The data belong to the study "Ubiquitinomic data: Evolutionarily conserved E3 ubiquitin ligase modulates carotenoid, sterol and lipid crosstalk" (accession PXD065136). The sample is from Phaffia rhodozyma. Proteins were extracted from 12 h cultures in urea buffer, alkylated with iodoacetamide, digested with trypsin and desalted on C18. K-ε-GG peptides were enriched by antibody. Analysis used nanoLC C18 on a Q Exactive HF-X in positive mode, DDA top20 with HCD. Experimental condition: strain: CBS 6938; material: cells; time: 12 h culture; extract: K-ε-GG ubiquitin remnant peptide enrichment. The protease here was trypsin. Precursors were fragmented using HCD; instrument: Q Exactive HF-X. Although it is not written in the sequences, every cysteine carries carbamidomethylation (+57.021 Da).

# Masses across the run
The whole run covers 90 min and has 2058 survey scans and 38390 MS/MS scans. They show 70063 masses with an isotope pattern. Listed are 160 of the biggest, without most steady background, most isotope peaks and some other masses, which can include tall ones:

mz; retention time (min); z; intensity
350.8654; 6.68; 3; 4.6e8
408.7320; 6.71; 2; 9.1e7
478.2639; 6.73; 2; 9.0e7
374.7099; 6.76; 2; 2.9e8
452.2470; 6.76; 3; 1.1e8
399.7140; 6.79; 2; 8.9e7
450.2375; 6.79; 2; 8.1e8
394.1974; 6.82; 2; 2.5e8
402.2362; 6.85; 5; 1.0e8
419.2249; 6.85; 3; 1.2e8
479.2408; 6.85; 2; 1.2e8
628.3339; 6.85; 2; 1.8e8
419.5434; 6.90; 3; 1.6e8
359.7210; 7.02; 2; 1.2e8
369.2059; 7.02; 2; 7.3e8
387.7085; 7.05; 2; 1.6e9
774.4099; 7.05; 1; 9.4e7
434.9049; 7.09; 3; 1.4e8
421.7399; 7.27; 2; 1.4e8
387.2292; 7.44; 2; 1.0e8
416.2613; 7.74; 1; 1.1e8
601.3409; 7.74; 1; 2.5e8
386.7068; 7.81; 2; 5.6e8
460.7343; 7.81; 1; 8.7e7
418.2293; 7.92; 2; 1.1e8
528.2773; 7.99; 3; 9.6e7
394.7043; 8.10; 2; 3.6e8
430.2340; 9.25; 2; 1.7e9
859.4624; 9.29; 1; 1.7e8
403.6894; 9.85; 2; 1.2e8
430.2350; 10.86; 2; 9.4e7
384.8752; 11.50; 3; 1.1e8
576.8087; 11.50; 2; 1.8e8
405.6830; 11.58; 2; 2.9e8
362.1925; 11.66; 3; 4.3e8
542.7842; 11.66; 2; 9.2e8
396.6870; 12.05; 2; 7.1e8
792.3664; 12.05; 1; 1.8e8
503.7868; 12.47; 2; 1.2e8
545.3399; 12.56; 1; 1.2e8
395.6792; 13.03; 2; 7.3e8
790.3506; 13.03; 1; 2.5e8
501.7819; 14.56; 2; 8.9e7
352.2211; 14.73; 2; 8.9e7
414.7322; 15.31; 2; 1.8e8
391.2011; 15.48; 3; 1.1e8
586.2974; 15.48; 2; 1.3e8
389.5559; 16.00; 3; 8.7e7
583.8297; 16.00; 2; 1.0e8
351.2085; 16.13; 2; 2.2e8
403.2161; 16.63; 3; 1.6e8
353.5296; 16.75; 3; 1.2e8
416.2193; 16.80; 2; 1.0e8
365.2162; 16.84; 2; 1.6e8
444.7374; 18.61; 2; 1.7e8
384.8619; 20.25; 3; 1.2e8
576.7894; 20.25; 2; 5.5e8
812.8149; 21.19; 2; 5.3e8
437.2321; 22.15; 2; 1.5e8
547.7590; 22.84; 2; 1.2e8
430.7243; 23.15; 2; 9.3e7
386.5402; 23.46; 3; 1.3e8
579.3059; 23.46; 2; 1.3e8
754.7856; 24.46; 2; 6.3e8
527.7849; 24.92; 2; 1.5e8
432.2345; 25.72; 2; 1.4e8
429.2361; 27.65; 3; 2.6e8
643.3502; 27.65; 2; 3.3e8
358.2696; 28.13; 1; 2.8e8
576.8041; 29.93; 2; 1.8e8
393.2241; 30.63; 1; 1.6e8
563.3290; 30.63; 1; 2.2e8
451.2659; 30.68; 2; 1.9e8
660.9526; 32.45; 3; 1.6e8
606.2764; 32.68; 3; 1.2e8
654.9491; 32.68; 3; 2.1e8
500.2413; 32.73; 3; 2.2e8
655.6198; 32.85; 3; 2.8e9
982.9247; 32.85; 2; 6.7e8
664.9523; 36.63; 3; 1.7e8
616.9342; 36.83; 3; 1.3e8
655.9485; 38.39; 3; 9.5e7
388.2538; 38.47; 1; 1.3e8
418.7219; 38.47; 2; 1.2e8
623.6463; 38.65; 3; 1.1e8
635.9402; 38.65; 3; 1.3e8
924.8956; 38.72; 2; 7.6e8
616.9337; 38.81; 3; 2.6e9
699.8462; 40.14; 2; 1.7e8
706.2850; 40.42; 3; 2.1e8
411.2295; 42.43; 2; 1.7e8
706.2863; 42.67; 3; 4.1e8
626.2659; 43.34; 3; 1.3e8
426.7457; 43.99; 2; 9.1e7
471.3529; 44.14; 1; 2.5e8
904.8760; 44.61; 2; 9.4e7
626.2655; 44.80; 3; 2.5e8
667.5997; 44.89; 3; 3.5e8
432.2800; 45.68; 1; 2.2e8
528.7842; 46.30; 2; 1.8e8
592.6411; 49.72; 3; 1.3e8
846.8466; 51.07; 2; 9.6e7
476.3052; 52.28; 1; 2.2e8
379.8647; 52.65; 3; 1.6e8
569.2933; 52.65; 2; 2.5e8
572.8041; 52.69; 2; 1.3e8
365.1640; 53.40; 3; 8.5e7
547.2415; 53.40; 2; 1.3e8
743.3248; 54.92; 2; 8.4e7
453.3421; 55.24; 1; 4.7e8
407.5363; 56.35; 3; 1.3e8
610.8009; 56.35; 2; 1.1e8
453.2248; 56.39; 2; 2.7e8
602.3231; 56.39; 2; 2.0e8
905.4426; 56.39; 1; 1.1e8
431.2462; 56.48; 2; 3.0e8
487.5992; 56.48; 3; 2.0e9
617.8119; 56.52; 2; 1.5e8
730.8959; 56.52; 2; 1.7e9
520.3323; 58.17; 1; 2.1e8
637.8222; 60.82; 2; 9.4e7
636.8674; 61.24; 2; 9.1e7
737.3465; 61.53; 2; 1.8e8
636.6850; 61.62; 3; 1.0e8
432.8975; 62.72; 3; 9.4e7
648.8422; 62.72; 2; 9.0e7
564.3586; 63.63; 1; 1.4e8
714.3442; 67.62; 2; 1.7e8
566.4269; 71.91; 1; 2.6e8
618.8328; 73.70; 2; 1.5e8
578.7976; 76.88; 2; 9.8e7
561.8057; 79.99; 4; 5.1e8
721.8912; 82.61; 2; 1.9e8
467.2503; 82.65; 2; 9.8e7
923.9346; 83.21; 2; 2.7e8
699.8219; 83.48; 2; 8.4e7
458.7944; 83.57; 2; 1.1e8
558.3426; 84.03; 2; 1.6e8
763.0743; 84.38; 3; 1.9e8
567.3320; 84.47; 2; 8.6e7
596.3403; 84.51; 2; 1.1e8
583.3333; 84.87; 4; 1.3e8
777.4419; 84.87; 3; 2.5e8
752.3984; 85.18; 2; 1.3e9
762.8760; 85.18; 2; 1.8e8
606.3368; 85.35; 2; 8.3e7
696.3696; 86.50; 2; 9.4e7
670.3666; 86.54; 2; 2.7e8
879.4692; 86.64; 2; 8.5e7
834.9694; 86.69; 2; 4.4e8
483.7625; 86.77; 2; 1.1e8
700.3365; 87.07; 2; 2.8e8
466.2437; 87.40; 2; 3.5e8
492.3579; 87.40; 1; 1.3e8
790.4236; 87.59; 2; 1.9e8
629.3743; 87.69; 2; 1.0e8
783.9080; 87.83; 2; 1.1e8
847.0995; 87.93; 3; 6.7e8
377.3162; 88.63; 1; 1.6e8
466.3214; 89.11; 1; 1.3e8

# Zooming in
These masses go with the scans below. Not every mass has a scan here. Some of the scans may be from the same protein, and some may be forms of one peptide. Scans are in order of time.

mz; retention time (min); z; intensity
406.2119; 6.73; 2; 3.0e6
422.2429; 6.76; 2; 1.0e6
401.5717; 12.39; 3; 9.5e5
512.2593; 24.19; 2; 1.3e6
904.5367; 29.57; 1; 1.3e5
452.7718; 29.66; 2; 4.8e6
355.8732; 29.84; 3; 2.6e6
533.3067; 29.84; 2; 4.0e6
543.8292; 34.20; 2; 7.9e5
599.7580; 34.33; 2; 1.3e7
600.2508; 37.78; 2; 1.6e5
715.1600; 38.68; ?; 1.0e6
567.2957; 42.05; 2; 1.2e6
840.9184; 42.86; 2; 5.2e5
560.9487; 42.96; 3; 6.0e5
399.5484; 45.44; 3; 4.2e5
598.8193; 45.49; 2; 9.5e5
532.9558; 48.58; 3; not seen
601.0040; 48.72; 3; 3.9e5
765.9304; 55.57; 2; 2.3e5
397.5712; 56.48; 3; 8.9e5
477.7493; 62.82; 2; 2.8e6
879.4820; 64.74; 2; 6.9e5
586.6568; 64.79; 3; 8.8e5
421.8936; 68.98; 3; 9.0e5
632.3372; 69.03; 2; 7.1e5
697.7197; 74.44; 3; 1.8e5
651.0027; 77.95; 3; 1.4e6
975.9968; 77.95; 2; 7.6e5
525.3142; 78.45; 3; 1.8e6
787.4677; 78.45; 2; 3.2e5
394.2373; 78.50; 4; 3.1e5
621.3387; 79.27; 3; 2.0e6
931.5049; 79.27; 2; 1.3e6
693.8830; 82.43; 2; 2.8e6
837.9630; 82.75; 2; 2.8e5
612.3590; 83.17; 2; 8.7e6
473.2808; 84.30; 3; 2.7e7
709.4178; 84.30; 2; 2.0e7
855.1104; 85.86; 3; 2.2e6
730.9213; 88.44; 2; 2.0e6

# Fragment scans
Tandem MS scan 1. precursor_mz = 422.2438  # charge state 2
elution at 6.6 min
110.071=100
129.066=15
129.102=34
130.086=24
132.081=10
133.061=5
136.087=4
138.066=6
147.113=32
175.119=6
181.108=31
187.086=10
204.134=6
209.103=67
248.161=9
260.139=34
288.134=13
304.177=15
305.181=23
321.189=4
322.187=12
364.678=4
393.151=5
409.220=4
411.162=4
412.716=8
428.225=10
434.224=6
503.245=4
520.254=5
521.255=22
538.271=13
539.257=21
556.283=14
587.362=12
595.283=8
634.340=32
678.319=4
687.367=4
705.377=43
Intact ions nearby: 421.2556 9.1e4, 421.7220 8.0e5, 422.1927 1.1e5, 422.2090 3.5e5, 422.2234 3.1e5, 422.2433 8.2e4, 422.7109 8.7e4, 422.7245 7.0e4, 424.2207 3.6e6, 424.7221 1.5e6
Match: AGQGK[GG]LR 90%
Explained peaks: 129.066 (b_2), 175.119 (y_1), 538.271 (b_5-H2O), 539.257 (b_5-NH3), 556.283 (b_5), 587.362 (y_4)
Further peaks fit a co-eluting peptide: HAISEGTK [z=2] - 147.113 (y_1), 209.103 (b_2), 248.161 (y_2), 305.181 (y_3), 322.187 (b_3), 409.220 (b_4), 434.224 (y_4), 521.255 (y_5), 595.283 (b_6), 634.340 (y_6), 705.377 (y_7)

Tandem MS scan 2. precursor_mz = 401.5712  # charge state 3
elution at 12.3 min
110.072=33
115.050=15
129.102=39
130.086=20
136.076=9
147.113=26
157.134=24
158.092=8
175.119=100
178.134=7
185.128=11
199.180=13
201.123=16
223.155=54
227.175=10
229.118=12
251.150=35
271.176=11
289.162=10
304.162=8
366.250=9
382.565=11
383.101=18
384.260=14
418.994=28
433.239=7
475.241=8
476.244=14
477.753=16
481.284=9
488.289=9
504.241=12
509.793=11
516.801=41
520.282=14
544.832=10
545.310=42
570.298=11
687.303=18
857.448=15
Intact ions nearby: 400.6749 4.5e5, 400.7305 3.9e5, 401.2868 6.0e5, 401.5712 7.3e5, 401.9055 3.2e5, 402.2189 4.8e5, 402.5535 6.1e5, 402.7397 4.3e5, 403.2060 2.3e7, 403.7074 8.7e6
Match: IAK[GG]RPFTQK 55%; else none of these 45%
Explained peaks: 129.102 (y_1-H2O), 130.086 (y_1-NH3), 147.113 (y_1), 157.134 (a_2), 185.128 (b_2), 509.793 (y_7²⁺), 520.282 (b_8-NH3²⁺), 545.310 (y_8²⁺)

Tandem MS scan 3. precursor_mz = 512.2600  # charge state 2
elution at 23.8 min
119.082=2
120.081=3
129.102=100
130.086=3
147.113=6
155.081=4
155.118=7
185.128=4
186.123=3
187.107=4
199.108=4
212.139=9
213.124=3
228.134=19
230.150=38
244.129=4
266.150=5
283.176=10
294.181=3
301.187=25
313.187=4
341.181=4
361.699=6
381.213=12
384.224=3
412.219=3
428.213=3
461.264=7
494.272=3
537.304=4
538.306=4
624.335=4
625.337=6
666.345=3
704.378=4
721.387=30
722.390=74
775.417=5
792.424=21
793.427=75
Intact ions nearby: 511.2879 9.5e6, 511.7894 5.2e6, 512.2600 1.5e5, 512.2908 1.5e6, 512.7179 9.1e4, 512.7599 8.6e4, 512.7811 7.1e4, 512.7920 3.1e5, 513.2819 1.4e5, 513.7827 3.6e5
Match: ATNAYADVAK 60%; else none of these 40%
Explained peaks: 129.102 (y_1-H2O), 130.086 (y_1-NH3), 147.113 (y_1), 155.081 (b_2-H2O), 666.345 (y_6)
Further peaks fit a co-eluting peptide: TKAPSGVSFK [z=2] - 230.150 (b_2), 294.181 (y_2), 301.187 (b_3), 381.213 (y_3), 537.304 (y_5), 624.335 (y_6), 721.387 (y_7), 792.424 (y_8)

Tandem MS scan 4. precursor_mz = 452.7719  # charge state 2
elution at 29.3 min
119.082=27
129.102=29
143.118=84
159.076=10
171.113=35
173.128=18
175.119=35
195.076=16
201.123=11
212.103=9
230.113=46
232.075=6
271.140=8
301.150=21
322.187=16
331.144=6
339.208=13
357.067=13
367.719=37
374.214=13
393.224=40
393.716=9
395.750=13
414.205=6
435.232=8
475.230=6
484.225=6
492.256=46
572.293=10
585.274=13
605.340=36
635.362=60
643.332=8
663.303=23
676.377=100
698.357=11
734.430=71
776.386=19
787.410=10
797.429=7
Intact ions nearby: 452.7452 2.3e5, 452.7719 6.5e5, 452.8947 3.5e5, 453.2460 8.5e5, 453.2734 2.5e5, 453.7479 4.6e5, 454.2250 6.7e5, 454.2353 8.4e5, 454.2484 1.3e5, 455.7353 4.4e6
Match: GIVK[GG]AFR 90%
Explained peaks: 143.118 (a_2), 171.113 (b_2), 175.119 (y_1), 322.187 (y_2), 367.719 (y_5²⁺), 393.224 (y_3), 635.362 (y_4), 734.430 (y_5)

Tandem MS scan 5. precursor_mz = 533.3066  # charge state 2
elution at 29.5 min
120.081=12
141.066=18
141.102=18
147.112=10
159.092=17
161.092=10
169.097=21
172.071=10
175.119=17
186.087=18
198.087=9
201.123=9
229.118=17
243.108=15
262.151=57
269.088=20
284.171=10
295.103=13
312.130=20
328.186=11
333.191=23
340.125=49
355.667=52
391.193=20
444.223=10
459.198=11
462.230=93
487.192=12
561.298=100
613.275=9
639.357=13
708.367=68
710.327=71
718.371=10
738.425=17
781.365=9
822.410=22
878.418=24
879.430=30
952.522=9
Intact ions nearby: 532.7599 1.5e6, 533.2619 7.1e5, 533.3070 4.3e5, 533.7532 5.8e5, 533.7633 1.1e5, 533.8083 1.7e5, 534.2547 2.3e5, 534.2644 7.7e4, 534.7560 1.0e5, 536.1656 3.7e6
Match: LDVVQQVHK 90%
Explained peaks: 147.112 (y_1), 201.123 (a_2), 229.118 (b_2), 284.171 (y_2), 328.186 (b_3), 639.357 (y_5), 738.425 (y_6), 952.522 (y_8)
Further peaks fit a co-eluting peptide: GGAGNFVAESR [z=2] - 175.119 (y_1), 186.087 (b_3), 243.108 (b_4), 262.151 (y_2), 391.193 (y_3), 462.230 (y_4), 561.298 (y_5), 708.367 (y_6), 822.410 (y_7), 879.430 (y_8)

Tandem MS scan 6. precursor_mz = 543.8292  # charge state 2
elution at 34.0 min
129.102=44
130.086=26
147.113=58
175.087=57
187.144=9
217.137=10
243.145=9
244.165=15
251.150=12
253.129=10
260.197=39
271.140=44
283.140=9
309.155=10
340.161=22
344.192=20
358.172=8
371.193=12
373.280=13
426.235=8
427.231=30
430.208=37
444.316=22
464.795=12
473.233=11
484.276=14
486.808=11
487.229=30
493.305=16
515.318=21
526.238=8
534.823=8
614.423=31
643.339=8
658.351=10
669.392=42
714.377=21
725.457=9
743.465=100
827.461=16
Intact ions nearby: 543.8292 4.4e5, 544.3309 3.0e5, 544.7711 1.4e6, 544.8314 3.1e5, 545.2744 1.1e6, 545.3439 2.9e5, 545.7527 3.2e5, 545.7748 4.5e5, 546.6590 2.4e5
Match: TK[GG]EAVALLK 99%
Explained peaks: 129.102 (y_1-H2O), 130.086 (y_1-NH3), 147.113 (y_1), 260.197 (y_2), 344.192 (b_2), 371.193 (int EAVA), 373.280 (y_3), 444.316 (y_4), 473.233 (b_3), 493.305 (y_8²⁺), 534.823 (precursor-H2O²⁺), 614.423 (y_6), 643.339 (b_5), 714.377 (b_6), 725.457 (y_7-H2O), 743.465 (y_7), 827.461 (b_7)

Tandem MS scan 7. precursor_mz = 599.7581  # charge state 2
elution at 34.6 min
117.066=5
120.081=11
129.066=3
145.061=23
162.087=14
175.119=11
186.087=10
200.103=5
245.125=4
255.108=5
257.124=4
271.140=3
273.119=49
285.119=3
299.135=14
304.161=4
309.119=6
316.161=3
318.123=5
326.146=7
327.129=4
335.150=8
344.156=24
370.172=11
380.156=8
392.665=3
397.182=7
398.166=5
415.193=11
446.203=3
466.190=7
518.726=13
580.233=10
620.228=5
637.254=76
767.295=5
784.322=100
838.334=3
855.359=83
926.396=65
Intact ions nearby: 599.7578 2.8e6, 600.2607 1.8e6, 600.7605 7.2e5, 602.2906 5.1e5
Match: SGQAAFGNMCR 99%
Explained peaks: 117.066 (a_2), 120.081 (imm(F)), 145.061 (b_2), 175.119 (y_1), 186.087 (int GQ), 200.103 (int QA), 245.125 (a_3), 255.108 (b_3-H2O), 257.124 (int GQA), 271.140 (int QAA), 273.119 (b_3), 316.161 (a_4), 318.123 (y_2-NH3), 326.146 (b_4-H2O), 327.129 (b_4-NH3), 335.150 (y_2), 344.156 (b_4), 392.665 (y_6²⁺), 397.182 (b_5-H2O), 398.166 (b_5-NH3), 415.193 (b_5), 466.190 (y_3), 580.233 (y_4), 620.228 (y_5-NH3), 637.254 (y_5), 767.295 (y_6-NH3), 784.322 (y_6), 838.334 (y_7-NH3), 855.359 (y_7), 926.396 (y_8)

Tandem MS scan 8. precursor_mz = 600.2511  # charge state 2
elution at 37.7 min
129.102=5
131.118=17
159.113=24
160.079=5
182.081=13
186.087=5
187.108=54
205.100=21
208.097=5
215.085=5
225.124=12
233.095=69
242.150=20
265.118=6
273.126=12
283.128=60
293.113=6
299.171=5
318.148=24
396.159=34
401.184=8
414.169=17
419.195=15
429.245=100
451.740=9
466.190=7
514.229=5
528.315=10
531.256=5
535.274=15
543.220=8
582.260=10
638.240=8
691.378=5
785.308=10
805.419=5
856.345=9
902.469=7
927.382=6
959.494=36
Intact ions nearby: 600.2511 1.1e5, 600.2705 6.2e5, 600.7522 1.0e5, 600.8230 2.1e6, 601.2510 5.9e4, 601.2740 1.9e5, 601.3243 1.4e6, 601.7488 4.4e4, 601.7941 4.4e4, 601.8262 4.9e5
Relative to scan 7, the neutral mass is about 0.99 Da heavier. Recurring here: that scan's y_3. Moved by the same mass: scan 7's y_5 to 638.240, y_6 to 785.308, y_7 to 856.345, y_8 to 927.382.
Match: SGQAAFGN[Deamidated]MCR 90%
Explained peaks: 466.190 (y_3), 638.240 (y_5), 785.308 (y_6), 856.345 (y_7), 927.382 (y_8)

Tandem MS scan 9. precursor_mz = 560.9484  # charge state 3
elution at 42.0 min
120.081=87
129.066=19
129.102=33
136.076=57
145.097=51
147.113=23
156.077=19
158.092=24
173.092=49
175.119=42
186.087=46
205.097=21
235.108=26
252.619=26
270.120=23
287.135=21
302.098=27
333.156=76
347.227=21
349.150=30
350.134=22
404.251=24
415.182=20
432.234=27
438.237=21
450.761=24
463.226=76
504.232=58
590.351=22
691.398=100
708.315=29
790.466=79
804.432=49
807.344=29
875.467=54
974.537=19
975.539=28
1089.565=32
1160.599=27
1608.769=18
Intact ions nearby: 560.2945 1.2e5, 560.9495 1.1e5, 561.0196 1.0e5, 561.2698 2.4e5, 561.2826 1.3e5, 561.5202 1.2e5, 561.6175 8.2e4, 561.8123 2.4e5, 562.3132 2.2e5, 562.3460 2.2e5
Match: ATNAYADVAK[GG]VSNSR 99%
Explained peaks: 136.076 (imm(Y)), 145.097 (a_2), 158.092 (y_1-NH3), 173.092 (b_2), 175.119 (y_1), 287.135 (b_3), 349.150 (int NAY), 350.134 (int YAD), 438.237 (y_7²⁺), 463.226 (y_4), 804.432 (y_6), 875.467 (y_7), 974.537 (y_8), 1089.565 (y_9), 1160.599 (y_10)

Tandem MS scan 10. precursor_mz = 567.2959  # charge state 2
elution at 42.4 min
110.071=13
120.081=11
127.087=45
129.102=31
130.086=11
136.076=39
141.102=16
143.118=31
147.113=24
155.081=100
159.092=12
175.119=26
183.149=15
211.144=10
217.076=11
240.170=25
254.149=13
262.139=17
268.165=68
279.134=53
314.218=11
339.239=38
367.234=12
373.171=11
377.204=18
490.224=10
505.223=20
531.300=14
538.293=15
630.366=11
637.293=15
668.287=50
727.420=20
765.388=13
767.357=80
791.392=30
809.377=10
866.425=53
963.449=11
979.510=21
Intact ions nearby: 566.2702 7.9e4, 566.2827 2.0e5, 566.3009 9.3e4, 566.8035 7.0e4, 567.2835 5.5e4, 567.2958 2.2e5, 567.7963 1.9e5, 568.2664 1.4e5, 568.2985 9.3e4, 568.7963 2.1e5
Match: GPLVVYNEDK 99%
Explained peaks: 127.087 (a_2), 129.102 (y_1-H2O), 130.086 (y_1-NH3), 136.076 (imm(Y)), 147.113 (y_1), 155.081 (b_2), 183.149 (int PL-CO), 211.144 (int PL), 240.170 (a_3), 262.139 (y_2), 268.165 (b_3), 339.239 (a_4), 367.234 (b_4), 373.171 (y_3-H2O), 505.223 (y_4), 668.287 (y_5), 767.357 (y_6), 866.425 (y_7), 979.510 (y_8)

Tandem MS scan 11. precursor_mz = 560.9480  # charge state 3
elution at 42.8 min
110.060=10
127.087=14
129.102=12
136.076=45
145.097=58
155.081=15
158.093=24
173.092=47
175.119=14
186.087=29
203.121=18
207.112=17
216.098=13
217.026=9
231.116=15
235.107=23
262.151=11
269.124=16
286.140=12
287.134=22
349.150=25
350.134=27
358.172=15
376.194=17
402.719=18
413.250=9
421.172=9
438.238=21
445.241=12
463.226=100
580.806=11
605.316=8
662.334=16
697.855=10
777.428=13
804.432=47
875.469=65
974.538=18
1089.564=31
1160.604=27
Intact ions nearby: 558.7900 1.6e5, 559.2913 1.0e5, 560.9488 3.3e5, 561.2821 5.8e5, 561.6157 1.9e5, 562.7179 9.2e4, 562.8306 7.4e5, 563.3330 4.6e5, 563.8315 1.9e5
The same precursor as scan 9. Shared peaks include that scan's y_1, y_4, y_6, y_7, y_7²⁺, y_8, y_9 and y_10.
Match: ATNAYADVAK[GG]VSNSR 99%
Explained peaks: 136.076 (imm(Y)), 145.097 (a_2), 155.081 (b_2-H2O), 158.093 (y_1-NH3), 173.092 (b_2), 175.119 (y_1), 186.087 (int NA), 207.112 (int AY-CO), 216.098 (int TN), 235.107 (int AY), 262.151 (y_2), 269.124 (b_3-H2O), 286.140 (int ADV), 287.134 (b_3), 349.150 (int NAY), 350.134 (int YAD), 358.172 (b_4), 376.194 (y_3), 402.719 (y_6²⁺), 413.250 (int VAK[GG]), 421.172 (int AYAD), 438.238 (y_7²⁺), 463.226 (y_4), 580.806 (y_10²⁺), 662.334 (y_11²⁺), 697.855 (y_12²⁺), 804.432 (y_6), 875.469 (y_7), 974.538 (y_8), 1089.564 (y_9), 1160.604 (y_10)

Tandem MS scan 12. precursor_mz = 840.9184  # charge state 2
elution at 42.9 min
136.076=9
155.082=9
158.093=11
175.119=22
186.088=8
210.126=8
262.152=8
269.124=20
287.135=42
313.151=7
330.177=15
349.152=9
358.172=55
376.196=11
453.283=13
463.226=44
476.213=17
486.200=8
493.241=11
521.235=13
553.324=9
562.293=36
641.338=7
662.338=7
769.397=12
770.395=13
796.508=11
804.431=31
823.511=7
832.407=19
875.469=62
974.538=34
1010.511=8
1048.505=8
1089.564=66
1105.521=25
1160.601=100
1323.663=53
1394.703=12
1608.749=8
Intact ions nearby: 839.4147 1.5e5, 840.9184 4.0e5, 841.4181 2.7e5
The same neutral mass as scan 11, in a different charge state and at about the same time. Recurring here: scan 11's y_3, y_4, y_6, y_7, y_8, y_9, y_10 and y_11²⁺.
Match: ATNAYADVAK[GG]VSNSR 99%
Explained peaks: 136.076 (imm(Y)), 155.082 (b_2-H2O), 158.093 (y_1-NH3), 175.119 (y_1), 186.088 (int NA), 262.152 (y_2), 269.124 (b_3-H2O), 287.135 (b_3), 330.177 (a_4), 349.152 (int NAY), 358.172 (b_4), 376.196 (y_3), 463.226 (y_4), 493.241 (a_5), 521.235 (b_5), 562.293 (y_5), 662.338 (y_11²⁺), 804.431 (y_6), 832.407 (precursor-NH3²⁺), 875.469 (y_7), 974.538 (y_8), 1089.564 (y_9), 1160.601 (y_10), 1323.663 (y_11), 1394.703 (y_12)

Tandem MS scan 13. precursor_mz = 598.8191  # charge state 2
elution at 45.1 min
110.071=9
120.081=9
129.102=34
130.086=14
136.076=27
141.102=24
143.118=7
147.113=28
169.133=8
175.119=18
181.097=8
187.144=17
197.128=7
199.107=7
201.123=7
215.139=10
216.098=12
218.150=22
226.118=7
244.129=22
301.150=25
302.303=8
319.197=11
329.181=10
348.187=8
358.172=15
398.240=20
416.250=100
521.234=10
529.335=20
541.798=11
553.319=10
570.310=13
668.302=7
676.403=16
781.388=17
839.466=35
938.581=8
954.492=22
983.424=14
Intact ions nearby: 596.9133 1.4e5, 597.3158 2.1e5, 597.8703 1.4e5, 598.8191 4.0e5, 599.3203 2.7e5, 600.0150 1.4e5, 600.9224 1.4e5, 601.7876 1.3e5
Match: K[GG]DYFLPTAK 99%
Explained peaks: 120.081 (imm(F)), 129.102 (y_1-H2O), 130.086 (y_1-NH3), 136.076 (imm(Y)), 147.113 (y_1), 181.097 (int PT-H2O), 199.107 (int PT), 201.123 (y_2-NH3), 218.150 (y_2), 319.197 (y_3), 358.172 (b_2), 398.240 (y_4-H2O), 416.250 (y_4), 521.234 (b_3), 529.335 (y_5), 668.302 (b_4), 676.403 (y_6), 781.388 (b_5), 839.466 (y_7), 954.492 (y_8)

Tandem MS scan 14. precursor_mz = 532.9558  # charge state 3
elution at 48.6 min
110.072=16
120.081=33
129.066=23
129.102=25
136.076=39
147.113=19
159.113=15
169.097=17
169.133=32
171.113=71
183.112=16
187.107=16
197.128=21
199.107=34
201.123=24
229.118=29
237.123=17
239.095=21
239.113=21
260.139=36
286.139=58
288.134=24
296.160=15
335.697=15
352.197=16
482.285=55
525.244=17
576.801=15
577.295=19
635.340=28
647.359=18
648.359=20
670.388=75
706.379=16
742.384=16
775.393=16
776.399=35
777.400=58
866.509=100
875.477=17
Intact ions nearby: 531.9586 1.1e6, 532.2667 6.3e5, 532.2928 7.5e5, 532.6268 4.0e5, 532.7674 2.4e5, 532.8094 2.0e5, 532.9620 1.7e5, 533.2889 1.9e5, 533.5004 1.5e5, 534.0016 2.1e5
Match: LDVVQQVHK[GG]SMAK 85%; else none of these 15%
Explained peaks: 110.072 (imm(H)), 129.102 (y_1-H2O), 147.113 (y_1), 201.123 (a_2), 229.118 (b_2), 576.801 (y_9-H2O²⁺), 577.295 (y_9-NH3²⁺), 635.340 (y_10²⁺), 742.384 (y_12²⁺)

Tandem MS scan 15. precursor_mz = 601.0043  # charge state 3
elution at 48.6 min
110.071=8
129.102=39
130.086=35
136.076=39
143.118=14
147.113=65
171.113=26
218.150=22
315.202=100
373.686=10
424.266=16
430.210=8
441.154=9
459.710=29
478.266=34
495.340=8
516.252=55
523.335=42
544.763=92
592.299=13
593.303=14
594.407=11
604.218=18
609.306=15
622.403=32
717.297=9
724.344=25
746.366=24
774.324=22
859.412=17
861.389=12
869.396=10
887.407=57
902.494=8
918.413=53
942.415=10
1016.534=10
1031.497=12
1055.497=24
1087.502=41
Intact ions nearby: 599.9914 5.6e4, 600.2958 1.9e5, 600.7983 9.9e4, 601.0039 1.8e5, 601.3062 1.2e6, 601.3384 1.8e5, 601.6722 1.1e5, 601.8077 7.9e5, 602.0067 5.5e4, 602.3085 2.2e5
Match: RGPLVVYNEDK[GG]GIVK 90%
Explained peaks: 129.102 (y_1-H2O), 130.086 (y_1-NH3), 136.076 (imm(Y)), 147.113 (y_1), 424.266 (b_4), 495.340 (a_5), 523.335 (b_5), 594.407 (a_6), 622.403 (b_6), 902.494 (y_7), 1016.534 (y_8)

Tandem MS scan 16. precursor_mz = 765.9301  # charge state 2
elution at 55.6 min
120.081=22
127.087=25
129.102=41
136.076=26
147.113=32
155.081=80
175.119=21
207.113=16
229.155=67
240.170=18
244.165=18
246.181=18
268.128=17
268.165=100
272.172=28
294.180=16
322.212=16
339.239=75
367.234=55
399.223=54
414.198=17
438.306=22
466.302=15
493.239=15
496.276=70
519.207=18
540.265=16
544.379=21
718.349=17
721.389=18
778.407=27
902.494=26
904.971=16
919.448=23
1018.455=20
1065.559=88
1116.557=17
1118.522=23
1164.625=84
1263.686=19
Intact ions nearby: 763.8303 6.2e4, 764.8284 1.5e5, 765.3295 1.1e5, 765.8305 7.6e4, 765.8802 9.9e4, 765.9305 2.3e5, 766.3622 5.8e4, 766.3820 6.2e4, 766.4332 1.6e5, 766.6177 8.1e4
Compared with scan 10, the neutral mass is about 397.27 Da heavier. The peaks in common include that scan's b_2, b_3, b_4 and y_1. Moved by the same mass: that scan's y_4 to 902.494 (y_8 here), y_5 to 1065.559 (y_9 here), y_6 to 1164.625 (y_10 here), y_7 to 1263.686 (y_11 here).
Match: GPLVVYNEDKGIVK 99%
Explained peaks: 127.087 (a_2), 129.102 (y_1-H2O), 136.076 (imm(Y)), 147.113 (y_1), 155.081 (b_2), 229.155 (y_2-NH3), 240.170 (a_3), 246.181 (y_2), 268.165 (b_3), 339.239 (a_4), 367.234 (b_4), 438.306 (a_5), 466.302 (b_5), 544.379 (y_5), 902.494 (y_8), 1065.559 (y_9), 1164.625 (y_10), 1263.686 (y_11)

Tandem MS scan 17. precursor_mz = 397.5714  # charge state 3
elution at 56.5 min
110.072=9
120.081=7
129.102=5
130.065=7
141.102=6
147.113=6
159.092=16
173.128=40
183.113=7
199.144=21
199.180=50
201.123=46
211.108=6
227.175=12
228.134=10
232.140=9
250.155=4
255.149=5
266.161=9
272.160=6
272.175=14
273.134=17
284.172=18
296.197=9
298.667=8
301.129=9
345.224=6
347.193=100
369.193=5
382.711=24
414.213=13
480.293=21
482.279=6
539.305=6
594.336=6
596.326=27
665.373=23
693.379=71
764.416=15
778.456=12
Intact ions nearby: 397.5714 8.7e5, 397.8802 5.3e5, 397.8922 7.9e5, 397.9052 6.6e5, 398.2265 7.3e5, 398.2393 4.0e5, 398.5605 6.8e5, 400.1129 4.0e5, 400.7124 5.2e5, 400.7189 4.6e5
Match: LLSLAPGGHLGR 99%
Explained peaks: 110.072 (imm(H)), 173.128 (int LS-CO), 183.113 (int LS-H2O), 199.180 (a_2), 201.123 (int LS), 227.175 (b_2), 232.140 (y_2), 272.160 (int SLA), 296.197 (b_3-H2O), 298.667 (y_6²⁺), 345.224 (y_3), 347.193 (y_7²⁺), 382.711 (y_8²⁺), 482.279 (y_4), 539.305 (y_5), 596.326 (y_6), 693.379 (y_7), 764.416 (y_8)

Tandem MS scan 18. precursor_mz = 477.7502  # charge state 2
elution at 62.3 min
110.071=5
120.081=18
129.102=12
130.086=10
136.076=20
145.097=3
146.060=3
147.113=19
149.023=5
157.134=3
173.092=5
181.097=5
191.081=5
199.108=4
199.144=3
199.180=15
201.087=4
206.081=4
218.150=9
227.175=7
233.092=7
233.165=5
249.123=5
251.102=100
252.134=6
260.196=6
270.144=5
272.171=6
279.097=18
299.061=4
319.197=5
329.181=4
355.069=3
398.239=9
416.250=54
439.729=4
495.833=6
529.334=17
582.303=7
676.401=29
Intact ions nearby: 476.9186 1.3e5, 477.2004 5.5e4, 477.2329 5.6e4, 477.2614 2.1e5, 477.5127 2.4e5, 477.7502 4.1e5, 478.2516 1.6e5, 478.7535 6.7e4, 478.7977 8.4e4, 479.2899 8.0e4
Relative to scan 13, the neutral mass is about 242.14 Da lighter. Recurring here: scan 13's y_1, y_2, y_3, y_4, y_5 and y_6. Moved by the same mass: that scan's b_3 to 279.097 (b_2 here).
Match: DYFLPTAK 99%
Explained peaks: 120.081 (imm(F)), 129.102 (y_1-H2O), 130.086 (y_1-NH3), 136.076 (imm(Y)), 145.097 (int TA-CO), 147.113 (y_1), 173.092 (int TA), 181.097 (int PT-H2O), 199.108 (int PT), 218.150 (y_2), 251.102 (a_2), 252.134 (int PTA-H2O), 270.144 (int PTA), 279.097 (b_2), 319.197 (y_3), 398.239 (y_4-H2O), 416.250 (y_4), 529.334 (y_5), 676.401 (y_6)

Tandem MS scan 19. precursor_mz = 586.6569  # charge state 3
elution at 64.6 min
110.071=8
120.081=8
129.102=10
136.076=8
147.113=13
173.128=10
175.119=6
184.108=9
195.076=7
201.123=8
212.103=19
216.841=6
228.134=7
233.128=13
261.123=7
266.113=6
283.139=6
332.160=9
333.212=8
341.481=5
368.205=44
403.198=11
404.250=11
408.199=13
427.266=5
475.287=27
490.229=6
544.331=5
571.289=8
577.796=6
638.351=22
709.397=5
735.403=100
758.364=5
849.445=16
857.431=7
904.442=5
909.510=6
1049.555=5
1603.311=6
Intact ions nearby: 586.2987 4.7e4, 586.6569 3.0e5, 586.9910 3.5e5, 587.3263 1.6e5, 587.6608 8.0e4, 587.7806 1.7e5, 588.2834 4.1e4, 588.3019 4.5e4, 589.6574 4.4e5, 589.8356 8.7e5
Match: NPAK[GG]LASLNPYAASVK 99%
Explained peaks: 129.102 (y_1-H2O), 136.076 (imm(Y)), 147.113 (y_1), 173.128 (int SL-CO), 184.108 (a_2), 195.076 (b_2-NH3), 201.123 (int SL), 212.103 (b_2), 228.134 (int LN), 233.128 (int PY-CO), 261.123 (int PY), 266.113 (b_3-NH3), 283.139 (b_3), 332.160 (int PYA), 333.212 (y_3), 368.205 (y_7²⁺), 403.198 (int PYAA), 404.250 (y_4), 427.266 (int AK[GG]L), 475.287 (y_5), 490.229 (int PYAAS), 709.397 (b_6), 735.403 (y_7), 849.445 (y_8), 909.510 (b_8), 1049.555 (y_10)

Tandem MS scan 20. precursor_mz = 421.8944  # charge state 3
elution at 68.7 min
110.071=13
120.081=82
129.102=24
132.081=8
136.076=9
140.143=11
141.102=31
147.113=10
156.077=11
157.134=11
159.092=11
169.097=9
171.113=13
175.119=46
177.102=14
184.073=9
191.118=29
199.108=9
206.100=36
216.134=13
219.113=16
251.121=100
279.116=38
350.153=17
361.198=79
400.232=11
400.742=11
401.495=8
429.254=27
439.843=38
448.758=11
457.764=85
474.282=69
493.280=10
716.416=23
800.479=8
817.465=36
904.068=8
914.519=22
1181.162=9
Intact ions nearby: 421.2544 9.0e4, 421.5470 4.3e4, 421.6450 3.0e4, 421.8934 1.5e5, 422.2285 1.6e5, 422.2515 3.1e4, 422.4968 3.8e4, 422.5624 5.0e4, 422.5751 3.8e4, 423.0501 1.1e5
Match: MFAPTK[GG]IWR 99%
Explained peaks: 120.081 (imm(F)), 141.102 (int AP-CO), 159.092 (imm(W)), 169.097 (int AP), 171.113 (int PT-CO), 175.119 (y_1), 191.118 (int FA-CO), 199.108 (int PT), 219.113 (int FA), 251.121 (a_2), 279.116 (b_2), 350.153 (b_3), 361.198 (y_2), 400.232 (y_5-H2O²⁺), 448.758 (y_6-H2O²⁺), 457.764 (y_6²⁺), 474.282 (y_3), 493.280 (y_7²⁺), 716.416 (y_4), 817.465 (y_5), 914.519 (y_6)

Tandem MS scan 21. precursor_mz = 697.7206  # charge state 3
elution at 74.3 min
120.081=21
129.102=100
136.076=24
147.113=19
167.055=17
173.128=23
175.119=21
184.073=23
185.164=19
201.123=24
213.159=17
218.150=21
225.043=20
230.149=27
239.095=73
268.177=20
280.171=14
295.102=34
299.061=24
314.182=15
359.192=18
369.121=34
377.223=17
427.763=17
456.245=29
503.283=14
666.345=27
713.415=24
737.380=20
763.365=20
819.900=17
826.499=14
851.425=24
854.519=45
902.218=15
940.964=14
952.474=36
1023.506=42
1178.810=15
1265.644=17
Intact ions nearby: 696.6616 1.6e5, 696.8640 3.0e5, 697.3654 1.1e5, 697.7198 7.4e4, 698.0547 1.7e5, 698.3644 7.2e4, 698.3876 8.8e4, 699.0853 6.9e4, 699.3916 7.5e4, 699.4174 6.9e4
Match: TKEAVALLK[GG]ATNAYADVAK 99%
Explained peaks: 129.102 (y_1-H2O), 136.076 (imm(Y)), 147.113 (y_1), 201.123 (y_2-NH3), 218.150 (y_2), 230.149 (b_2), 359.192 (b_3), 503.283 (y_5), 666.345 (y_6), 713.415 (b_7), 737.380 (y_7), 826.499 (b_8), 851.425 (y_8), 952.474 (y_9), 1023.506 (y_10), 1265.644 (y_11)

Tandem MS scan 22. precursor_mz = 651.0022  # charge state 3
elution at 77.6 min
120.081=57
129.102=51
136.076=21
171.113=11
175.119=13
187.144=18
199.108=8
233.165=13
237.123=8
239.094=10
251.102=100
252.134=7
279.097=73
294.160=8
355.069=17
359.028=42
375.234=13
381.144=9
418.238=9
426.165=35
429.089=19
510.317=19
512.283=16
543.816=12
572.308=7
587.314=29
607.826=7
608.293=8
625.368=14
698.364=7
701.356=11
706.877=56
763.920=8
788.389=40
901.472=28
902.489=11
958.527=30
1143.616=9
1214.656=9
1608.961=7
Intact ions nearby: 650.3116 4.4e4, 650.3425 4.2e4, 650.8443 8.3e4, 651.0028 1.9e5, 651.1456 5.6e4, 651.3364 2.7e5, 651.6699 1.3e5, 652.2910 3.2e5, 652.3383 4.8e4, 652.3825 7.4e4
Compared with scan 18, the neutral mass is about 996.50 Da heavier. Recurring here: that scan's b_2. Moved by the same mass: scan 18's y_1 to 1143.616 (y_9 here), y_2 to 1214.656 (y_10 here).
Match: DYFLPTAK[GG]ISNPDVTR 99%
Explained peaks: 120.081 (imm(F)), 136.076 (imm(Y)), 171.113 (int PT-CO), 175.119 (y_1), 199.108 (int PT), 237.123 (y_4-NH3²⁺), 251.102 (a_2), 279.097 (b_2), 294.160 (y_5²⁺), 375.234 (y_3), 426.165 (b_3), 512.283 (int PTAK[GG]), 572.308 (y_9²⁺), 587.314 (y_5), 607.826 (y_10²⁺), 625.368 (int PTAK[GG]I), 698.364 (y_12-NH3²⁺), 701.356 (y_6), 706.877 (y_12²⁺), 788.389 (y_7), 901.472 (y_8), 1143.616 (y_9), 1214.656 (y_10)

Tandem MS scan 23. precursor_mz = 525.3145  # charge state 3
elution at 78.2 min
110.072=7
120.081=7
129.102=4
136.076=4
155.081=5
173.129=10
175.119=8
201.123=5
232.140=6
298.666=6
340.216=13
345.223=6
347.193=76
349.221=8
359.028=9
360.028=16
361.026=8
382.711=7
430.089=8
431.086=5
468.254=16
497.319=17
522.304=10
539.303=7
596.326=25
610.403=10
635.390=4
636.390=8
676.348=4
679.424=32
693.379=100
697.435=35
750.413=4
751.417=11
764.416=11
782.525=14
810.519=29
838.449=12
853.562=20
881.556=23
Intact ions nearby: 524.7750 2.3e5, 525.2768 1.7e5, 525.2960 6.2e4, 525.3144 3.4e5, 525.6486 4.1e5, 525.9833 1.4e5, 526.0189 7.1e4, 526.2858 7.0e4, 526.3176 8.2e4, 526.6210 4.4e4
Against scan 17, the neutral mass is about 383.23 Da heavier. Shared peaks include scan 17's y_3, y_5, y_6, y_6²⁺, y_7, y_7²⁺, y_8 and y_8²⁺. Moved by the same mass: scan 17's b_2 to 610.403 (b_5 here).
Match: RLNLLSLAPGGHLGR 99%
Explained peaks: 110.072 (imm(H)), 155.081 (int PG), 173.129 (int LS-CO), 175.119 (y_1), 201.123 (int LS), 232.140 (y_2), 298.666 (y_6²⁺), 340.216 (b_6-H2O²⁺), 345.223 (y_3), 347.193 (y_7²⁺), 349.221 (b_6²⁺), 382.711 (y_8²⁺), 497.319 (b_4), 539.303 (y_5), 596.326 (y_6), 610.403 (b_5), 676.348 (y_7-NH3), 679.424 (b_6-H2O), 693.379 (y_7), 697.435 (b_6), 764.416 (y_8), 782.525 (a_7), 810.519 (b_7), 853.562 (a_8), 881.556 (b_8)

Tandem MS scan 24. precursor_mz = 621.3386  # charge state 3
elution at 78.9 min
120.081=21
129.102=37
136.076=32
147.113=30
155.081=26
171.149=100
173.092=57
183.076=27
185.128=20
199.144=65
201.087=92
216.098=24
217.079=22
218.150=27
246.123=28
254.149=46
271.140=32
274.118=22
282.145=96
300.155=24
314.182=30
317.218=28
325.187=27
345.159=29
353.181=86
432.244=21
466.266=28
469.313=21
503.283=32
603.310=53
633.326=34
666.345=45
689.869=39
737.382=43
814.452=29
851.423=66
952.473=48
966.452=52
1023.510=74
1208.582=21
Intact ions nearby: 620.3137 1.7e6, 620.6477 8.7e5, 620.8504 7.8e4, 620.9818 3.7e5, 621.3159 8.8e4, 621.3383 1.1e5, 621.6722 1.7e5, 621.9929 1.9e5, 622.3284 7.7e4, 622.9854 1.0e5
Relative to scan 21, this peptide measures about 229.15 Da lighter. The peaks in common include that scan's y_1, y_2, y_5, y_6, y_7, y_8, y_9 and y_10.
Match: EAVALLK[GG]ATNAYADVAK 99%
Explained peaks: 129.102 (y_1-H2O), 136.076 (imm(Y)), 147.113 (y_1), 173.092 (a_2), 183.076 (b_2-H2O), 185.128 (int AL), 201.087 (b_2), 216.098 (int TN), 218.150 (y_2), 282.145 (b_3-H2O), 300.155 (b_3), 314.182 (int K[GG]A), 317.218 (y_3), 353.181 (b_4-H2O), 432.244 (y_4), 466.266 (b_5-H2O), 469.313 (int LLK[GG]), 503.283 (y_5), 633.326 (y_11²⁺), 666.345 (y_6), 689.869 (y_12²⁺), 737.382 (y_7), 851.423 (y_8), 952.473 (y_9), 1023.510 (y_10)

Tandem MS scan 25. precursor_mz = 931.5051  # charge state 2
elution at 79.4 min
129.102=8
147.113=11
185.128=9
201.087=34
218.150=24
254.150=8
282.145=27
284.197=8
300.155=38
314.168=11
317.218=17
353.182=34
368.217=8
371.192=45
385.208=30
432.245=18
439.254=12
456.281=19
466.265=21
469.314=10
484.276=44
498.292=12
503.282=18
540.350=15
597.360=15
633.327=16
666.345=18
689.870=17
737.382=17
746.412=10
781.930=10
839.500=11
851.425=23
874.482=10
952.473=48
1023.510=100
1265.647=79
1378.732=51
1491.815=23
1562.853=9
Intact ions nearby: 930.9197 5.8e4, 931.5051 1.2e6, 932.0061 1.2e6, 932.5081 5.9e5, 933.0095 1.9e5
The same neutral mass as scan 24, in a different charge state. Shared peaks include that scan's y_5, y_6, y_7, y_8, y_9, y_10, y_11²⁺ and y_12²⁺.
Match: EAVALLK[GG]ATNAYADVAK 99%
Explained peaks: 129.102 (y_1-H2O), 147.113 (y_1), 185.128 (int AL), 201.087 (b_2), 218.150 (y_2), 282.145 (b_3-H2O), 284.197 (int VAL), 300.155 (b_3), 317.218 (y_3), 353.182 (b_4-H2O), 371.192 (b_4), 432.245 (y_4), 456.281 (a_5), 466.265 (b_5-H2O), 469.314 (int LLK[GG]), 484.276 (b_5), 503.282 (y_5), 540.350 (int ALLK[GG]), 597.360 (b_6), 633.327 (y_11²⁺), 666.345 (y_6), 689.870 (y_12²⁺), 737.382 (y_7), 746.412 (y_13²⁺), 781.930 (y_14²⁺), 839.500 (b_7), 851.425 (y_8), 952.473 (y_9), 1023.510 (y_10), 1265.647 (y_11), 1378.732 (y_12), 1491.815 (y_13), 1562.853 (y_14)

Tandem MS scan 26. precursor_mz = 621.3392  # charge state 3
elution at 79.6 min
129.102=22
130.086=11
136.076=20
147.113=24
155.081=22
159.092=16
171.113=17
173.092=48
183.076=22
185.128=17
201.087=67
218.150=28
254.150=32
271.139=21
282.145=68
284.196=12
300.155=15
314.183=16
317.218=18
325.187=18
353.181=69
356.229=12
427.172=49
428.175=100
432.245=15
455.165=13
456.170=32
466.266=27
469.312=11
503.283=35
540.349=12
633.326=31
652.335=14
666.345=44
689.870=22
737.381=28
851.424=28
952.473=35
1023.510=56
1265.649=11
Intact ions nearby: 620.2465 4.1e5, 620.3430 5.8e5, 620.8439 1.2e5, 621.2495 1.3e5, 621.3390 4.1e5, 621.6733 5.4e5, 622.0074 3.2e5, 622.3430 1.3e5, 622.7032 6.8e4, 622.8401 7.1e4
The same neutral mass as scan 25, at another charge and at about the same time. Recurring here: scan 25's y_6, y_7, y_8, y_9, y_10, y_11, y_11²⁺ and y_12²⁺.
Match: EAVALLK[GG]ATNAYADVAK 99%
Explained peaks: 129.102 (y_1-H2O), 130.086 (y_1-NH3), 136.076 (imm(Y)), 147.113 (y_1), 171.113 (int AV), 173.092 (a_2), 183.076 (b_2-H2O), 185.128 (int AL), 201.087 (b_2), 218.150 (y_2), 282.145 (b_3-H2O), 284.196 (int VAL), 300.155 (b_3), 314.183 (int K[GG]A), 317.218 (y_3), 353.181 (b_4-H2O), 356.229 (int LK[GG]), 432.245 (y_4), 466.266 (b_5-H2O), 469.312 (int LLK[GG]), 503.283 (y_5), 540.349 (int ALLK[GG]), 633.326 (y_11²⁺), 666.345 (y_6), 689.870 (y_12²⁺), 737.381 (y_7), 851.424 (y_8), 952.473 (y_9), 1023.510 (y_10), 1265.649 (y_11)

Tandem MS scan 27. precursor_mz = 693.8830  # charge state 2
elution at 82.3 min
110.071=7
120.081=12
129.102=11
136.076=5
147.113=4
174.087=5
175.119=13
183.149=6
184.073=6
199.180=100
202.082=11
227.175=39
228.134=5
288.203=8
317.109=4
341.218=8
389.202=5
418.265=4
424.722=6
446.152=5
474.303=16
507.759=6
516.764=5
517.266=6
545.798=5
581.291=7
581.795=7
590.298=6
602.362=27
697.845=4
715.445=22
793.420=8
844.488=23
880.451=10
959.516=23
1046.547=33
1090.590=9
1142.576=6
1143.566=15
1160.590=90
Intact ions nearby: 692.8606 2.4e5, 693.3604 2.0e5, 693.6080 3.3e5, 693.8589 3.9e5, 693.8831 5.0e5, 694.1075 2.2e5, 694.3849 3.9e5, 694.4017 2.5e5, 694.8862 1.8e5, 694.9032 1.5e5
Match: LINSDEIQSVLR 99%
Explained peaks: 174.087 (int NS-CO), 175.119 (y_1), 184.073 (int NS-H2O), 199.180 (a_2), 202.082 (int NS), 227.175 (b_2), 228.134 (int IN), 288.203 (y_2), 317.109 (int NSD), 341.218 (b_3), 446.152 (int NSDE), 474.303 (y_4), 602.362 (y_5), 715.445 (y_6), 844.488 (y_7), 959.516 (y_8), 1046.547 (y_9), 1142.576 (y_10-H2O), 1143.566 (y_10-NH3), 1160.590 (y_10)

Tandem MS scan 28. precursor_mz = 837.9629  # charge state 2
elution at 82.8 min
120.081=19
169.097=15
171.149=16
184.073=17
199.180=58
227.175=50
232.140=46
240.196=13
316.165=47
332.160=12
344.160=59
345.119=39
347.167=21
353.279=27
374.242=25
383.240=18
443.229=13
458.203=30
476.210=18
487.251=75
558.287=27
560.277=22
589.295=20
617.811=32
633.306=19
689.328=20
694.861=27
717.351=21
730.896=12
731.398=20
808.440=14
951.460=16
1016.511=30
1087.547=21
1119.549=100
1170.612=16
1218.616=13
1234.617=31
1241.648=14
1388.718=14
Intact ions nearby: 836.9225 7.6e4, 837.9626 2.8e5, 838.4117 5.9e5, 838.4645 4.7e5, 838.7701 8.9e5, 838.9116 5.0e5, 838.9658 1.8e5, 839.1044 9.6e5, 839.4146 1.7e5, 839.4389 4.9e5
Match: unassigned

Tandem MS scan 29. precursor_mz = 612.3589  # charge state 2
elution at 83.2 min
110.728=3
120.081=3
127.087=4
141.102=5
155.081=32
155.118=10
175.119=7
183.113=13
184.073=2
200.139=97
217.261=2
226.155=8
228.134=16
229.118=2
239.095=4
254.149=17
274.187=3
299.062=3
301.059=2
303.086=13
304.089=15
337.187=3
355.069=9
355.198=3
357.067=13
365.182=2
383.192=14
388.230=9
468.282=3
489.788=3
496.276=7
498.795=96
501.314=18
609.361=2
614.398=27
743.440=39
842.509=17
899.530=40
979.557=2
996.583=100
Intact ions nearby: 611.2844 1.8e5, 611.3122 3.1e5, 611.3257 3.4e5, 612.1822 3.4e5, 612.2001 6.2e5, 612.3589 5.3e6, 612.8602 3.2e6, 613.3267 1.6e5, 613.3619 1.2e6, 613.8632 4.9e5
Match: NIPGVELINVR 99%
Explained peaks: 127.087 (int PG-CO), 155.081 (int PG), 175.119 (y_1), 200.139 (a_2), 228.134 (b_2), 229.118 (int VE), 254.149 (int PGV), 274.187 (y_2), 365.182 (b_4-NH3), 383.192 (int PGVE), 388.230 (y_3), 489.788 (y_9-H2O²⁺), 496.276 (int PGVEL), 498.795 (y_9²⁺), 501.314 (y_4), 609.361 (int PGVELI), 614.398 (y_5), 743.440 (y_6), 842.509 (y_7), 899.530 (y_8), 979.557 (y_9-NH3), 996.583 (y_9)

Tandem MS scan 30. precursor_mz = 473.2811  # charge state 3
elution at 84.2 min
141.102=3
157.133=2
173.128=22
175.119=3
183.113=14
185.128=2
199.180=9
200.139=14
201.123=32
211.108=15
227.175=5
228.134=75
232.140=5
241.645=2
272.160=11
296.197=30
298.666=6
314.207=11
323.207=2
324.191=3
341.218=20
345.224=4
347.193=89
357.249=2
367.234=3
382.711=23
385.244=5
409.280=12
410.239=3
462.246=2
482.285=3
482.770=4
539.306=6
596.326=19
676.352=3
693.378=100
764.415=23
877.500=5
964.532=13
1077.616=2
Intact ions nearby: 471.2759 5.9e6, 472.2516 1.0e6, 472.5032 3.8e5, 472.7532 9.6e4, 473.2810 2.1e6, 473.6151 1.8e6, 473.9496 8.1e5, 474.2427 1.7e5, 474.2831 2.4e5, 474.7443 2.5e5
Compared with scan 23, this peptide measures about 156.10 Da lighter. Recurring here: that scan's y_3, y_5, y_6, y_6²⁺, y_7, y_7²⁺, y_8 and y_8²⁺. Shifted by that mass: that scan's b_4 to 341.218 (b_3 here).
Match: LNLLSLAPGGHLGR 99%
Explained peaks: 157.133 (int LA-CO), 173.128 (int LS-CO), 175.119 (y_1), 183.113 (int LS-H2O), 185.128 (int LA), 199.180 (int LL-CO), 200.139 (a_2), 201.123 (int LS), 211.108 (b_2-NH3), 227.175 (int LL), 228.134 (b_2), 232.140 (y_2), 241.645 (y_4²⁺), 272.160 (int SLA), 296.197 (int LLS-H2O), 298.666 (y_6²⁺), 314.207 (int LLS), 323.207 (b_3-H2O), 324.191 (b_3-NH3), 341.218 (b_3), 345.224 (y_3), 347.193 (y_7²⁺), 382.711 (y_8²⁺), 385.244 (int LSLA), 462.246 (int PGGHL), 482.285 (y_4), 482.770 (y_10²⁺), 539.306 (y_5), 596.326 (y_6), 676.352 (y_7-NH3), 693.378 (y_7), 764.415 (y_8), 877.500 (y_9), 964.532 (y_10), 1077.616 (y_11)

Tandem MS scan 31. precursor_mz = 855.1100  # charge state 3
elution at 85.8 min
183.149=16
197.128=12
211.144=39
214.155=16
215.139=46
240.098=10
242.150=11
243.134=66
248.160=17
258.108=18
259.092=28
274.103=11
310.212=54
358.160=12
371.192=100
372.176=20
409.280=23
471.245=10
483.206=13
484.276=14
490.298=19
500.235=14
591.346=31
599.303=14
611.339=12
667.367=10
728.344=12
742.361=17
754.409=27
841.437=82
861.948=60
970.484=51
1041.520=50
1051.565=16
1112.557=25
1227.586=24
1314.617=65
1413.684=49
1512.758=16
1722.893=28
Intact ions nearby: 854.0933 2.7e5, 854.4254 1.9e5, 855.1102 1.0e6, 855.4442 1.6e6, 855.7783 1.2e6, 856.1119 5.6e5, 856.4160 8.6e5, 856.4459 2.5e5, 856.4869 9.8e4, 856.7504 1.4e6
Match: IEQIEEVPLVVSDAAESYTK[GG]TK 99%
Explained peaks: 183.149 (int PL-CO), 197.128 (int VP), 211.144 (int PL), 214.155 (int QI-CO), 215.139 (a_2), 240.098 (int EQ-H2O), 242.150 (int QI), 243.134 (b_2), 248.160 (y_2), 258.108 (int EQ), 259.092 (int EE), 274.103 (int SDA), 310.212 (int VPL), 358.160 (int EEV), 371.192 (b_3), 372.176 (int IEE), 409.280 (int VPLV), 471.245 (int IEEV), 484.276 (b_4), 490.298 (y_3), 500.235 (int EQIE), 591.346 (y_4), 611.339 (int PLVVSD), 742.361 (b_6), 754.409 (y_5), 841.437 (b_7), 861.948 (y_15²⁺), 970.484 (y_7), 1041.520 (y_8), 1051.565 (b_9), 1112.557 (y_9), 1227.586 (y_10), 1314.617 (y_11), 1413.684 (y_12), 1512.758 (y_13), 1722.893 (b_16)

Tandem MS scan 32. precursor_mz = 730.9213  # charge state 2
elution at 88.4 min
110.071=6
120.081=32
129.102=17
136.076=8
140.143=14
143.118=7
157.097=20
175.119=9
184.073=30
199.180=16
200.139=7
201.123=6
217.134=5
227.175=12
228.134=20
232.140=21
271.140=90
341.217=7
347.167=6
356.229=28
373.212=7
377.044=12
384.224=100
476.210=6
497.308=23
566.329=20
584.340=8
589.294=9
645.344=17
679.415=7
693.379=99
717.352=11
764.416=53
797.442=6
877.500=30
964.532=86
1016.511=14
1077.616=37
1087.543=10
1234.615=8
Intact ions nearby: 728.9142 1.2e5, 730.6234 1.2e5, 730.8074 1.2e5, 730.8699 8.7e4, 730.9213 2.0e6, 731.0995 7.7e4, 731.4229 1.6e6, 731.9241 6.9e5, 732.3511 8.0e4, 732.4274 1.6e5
Relative to scan 30, this peptide measures about 43.01 Da heavier. Recurring here: that scan's y_1, y_2, y_7, y_8, y_9, y_10 and y_11. Shifted by that mass: that scan's b_2 to 271.140, b_3 to 384.224.
Match: [Carbamyl]-LNLLSLAPGGHLGR 90%
Explained peaks: 110.071 (imm(H)), 129.102 (a_1), 157.097 (b_1), 175.119 (y_1), 199.180 (int LL-CO), 200.139 (int NL-CO), 201.123 (int LS), 227.175 (int LL), 228.134 (int NL), 232.140 (y_2), 271.140 (b_2), 341.217 (int NLL), 356.229 (a_3), 384.224 (b_3), 497.308 (b_4), 566.329 (b_5-H2O), 584.340 (b_5), 679.415 (b_6-H2O), 693.379 (y_7), 764.416 (y_8), 877.500 (y_9), 964.532 (y_10), 1077.616 (y_11)

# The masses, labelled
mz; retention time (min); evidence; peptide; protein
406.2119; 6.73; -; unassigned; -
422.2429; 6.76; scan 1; AGQGK[GG]LR; 60s ribosomal protein l4 l1 l2 (A0A0F7SLF2)
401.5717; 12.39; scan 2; IAK[GG]RPFTQK (uncertain); 60s ribosomal protein l4 l1 l2 (A0A0F7SLF2), if the peptide is right
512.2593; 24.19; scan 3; ATNAYADVAK (uncertain); 60s ribosomal protein l4 l1 l2 (A0A0F7SLF2), if the peptide is right
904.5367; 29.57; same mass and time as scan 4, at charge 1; GIVK[GG]AFR; 60s ribosomal protein l4 l1 l2 (A0A0F7SLF2)
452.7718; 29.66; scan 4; GIVK[GG]AFR; 60s ribosomal protein l4 l1 l2 (A0A0F7SLF2)
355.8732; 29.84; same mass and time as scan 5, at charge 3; LDVVQQVHK; 60s ribosomal protein l4 l1 l2 (A0A0F7SLF2)
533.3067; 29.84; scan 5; LDVVQQVHK; 60s ribosomal protein l4 l1 l2 (A0A0F7SLF2)
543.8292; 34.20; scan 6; TK[GG]EAVALLK; 60s ribosomal protein l4 l1 l2 (A0A0F7SLF2)
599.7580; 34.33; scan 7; SGQAAFGNMCR; 60s ribosomal protein l4 l1 l2 (A0A0F7SLF2)
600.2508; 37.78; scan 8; SGQAAFGN[Deamidated]MCR; 60s ribosomal protein l4 l1 l2 (A0A0F7SLF2)
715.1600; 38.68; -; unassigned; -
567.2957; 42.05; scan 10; GPLVVYNEDK; 60s ribosomal protein l4 l1 l2 (A0A0F7SLF2)
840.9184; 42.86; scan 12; ATNAYADVAK[GG]VSNSR; 60s ribosomal protein l4 l1 l2 (A0A0F7SLF2)
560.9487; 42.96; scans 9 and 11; ATNAYADVAK[GG]VSNSR; 60s ribosomal protein l4 l1 l2 (A0A0F7SLF2)
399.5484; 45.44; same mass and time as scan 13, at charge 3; K[GG]DYFLPTAK; 60s ribosomal protein l4 l1 l2 (A0A0F7SLF2)
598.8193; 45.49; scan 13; K[GG]DYFLPTAK; 60s ribosomal protein l4 l1 l2 (A0A0F7SLF2)
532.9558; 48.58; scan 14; LDVVQQVHK[GG]SMAK; 60s ribosomal protein l4 l1 l2 (A0A0F7SLF2)
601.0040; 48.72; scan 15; RGPLVVYNEDK[GG]GIVK; 60s ribosomal protein l4 l1 l2 (A0A0F7SLF2)
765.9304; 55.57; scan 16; GPLVVYNEDKGIVK; 60s ribosomal protein l4 l1 l2 (A0A0F7SLF2)
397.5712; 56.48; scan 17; LLSLAPGGHLGR; 60s ribosomal protein l4 l1 l2 (A0A0F7SLF2)
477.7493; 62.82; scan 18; DYFLPTAK; 60s ribosomal protein l4 l1 l2 (A0A0F7SLF2)
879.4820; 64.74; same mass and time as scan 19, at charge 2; NPAK[GG]LASLNPYAASVK; 60s ribosomal protein l4 l1 l2 (A0A0F7SLF2)
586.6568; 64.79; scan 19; NPAK[GG]LASLNPYAASVK; 60s ribosomal protein l4 l1 l2 (A0A0F7SLF2)
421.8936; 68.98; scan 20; MFAPTK[GG]IWR; 60s ribosomal protein l4 l1 l2 (A0A0F7SLF2)
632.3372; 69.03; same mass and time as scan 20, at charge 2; MFAPTK[GG]IWR; 60s ribosomal protein l4 l1 l2 (A0A0F7SLF2)
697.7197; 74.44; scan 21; TKEAVALLK[GG]ATNAYADVAK; 60s ribosomal protein l4 l1 l2 (A0A0F7SLF2)
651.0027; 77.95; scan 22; DYFLPTAK[GG]ISNPDVTR; 60s ribosomal protein l4 l1 l2 (A0A0F7SLF2)
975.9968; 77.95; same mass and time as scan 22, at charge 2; DYFLPTAK[GG]ISNPDVTR; 60s ribosomal protein l4 l1 l2 (A0A0F7SLF2)
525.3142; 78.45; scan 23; RLNLLSLAPGGHLGR; 60s ribosomal protein l4 l1 l2 (A0A0F7SLF2)
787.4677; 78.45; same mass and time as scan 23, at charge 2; RLNLLSLAPGGHLGR; 60s ribosomal protein l4 l1 l2 (A0A0F7SLF2)
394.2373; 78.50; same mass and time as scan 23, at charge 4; RLNLLSLAPGGHLGR; 60s ribosomal protein l4 l1 l2 (A0A0F7SLF2)
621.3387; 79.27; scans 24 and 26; EAVALLK[GG]ATNAYADVAK; 60s ribosomal protein l4 l1 l2 (A0A0F7SLF2)
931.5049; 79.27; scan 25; EAVALLK[GG]ATNAYADVAK; 60s ribosomal protein l4 l1 l2 (A0A0F7SLF2)
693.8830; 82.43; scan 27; LINSDEIQSVLR; 60s ribosomal protein l4 l1 l2 (A0A0F7SLF2)
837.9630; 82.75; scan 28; unassigned; -
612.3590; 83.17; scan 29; NIPGVELINVR; 60s ribosomal protein l4 l1 l2 (A0A0F7SLF2)
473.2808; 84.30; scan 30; LNLLSLAPGGHLGR; 60s ribosomal protein l4 l1 l2 (A0A0F7SLF2)
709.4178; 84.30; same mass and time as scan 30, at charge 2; LNLLSLAPGGHLGR; 60s ribosomal protein l4 l1 l2 (A0A0F7SLF2)
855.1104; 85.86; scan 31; IEQIEEVPLVVSDAAESYTK[GG]TK; 60s ribosomal protein l4 l1 l2 (A0A0F7SLF2)
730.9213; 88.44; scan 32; [Carbamyl]-LNLLSLAPGGHLGR; 60s ribosomal protein l4 l1 l2 (A0A0F7SLF2)

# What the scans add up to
- Scans 1, 4, 5, 6, 7, 8, 9, 10, 11, 12, 13, 14, 15, 16, 17, 18, 19, 20, 21, 22, 23, 24, 25, 26, 27, 29, 30, 31 and 32: 23 peptides of 60s ribosomal protein l4 l1 l2 (A0A0F7SLF2, Phaffia rhodozyma). These scans cover residues 32-44, 85-95, 99-107, 142-185, 189-195, 203-246, 273-301 and 321-336 of its 373 residues. Scans 2 and 3 may belong here too.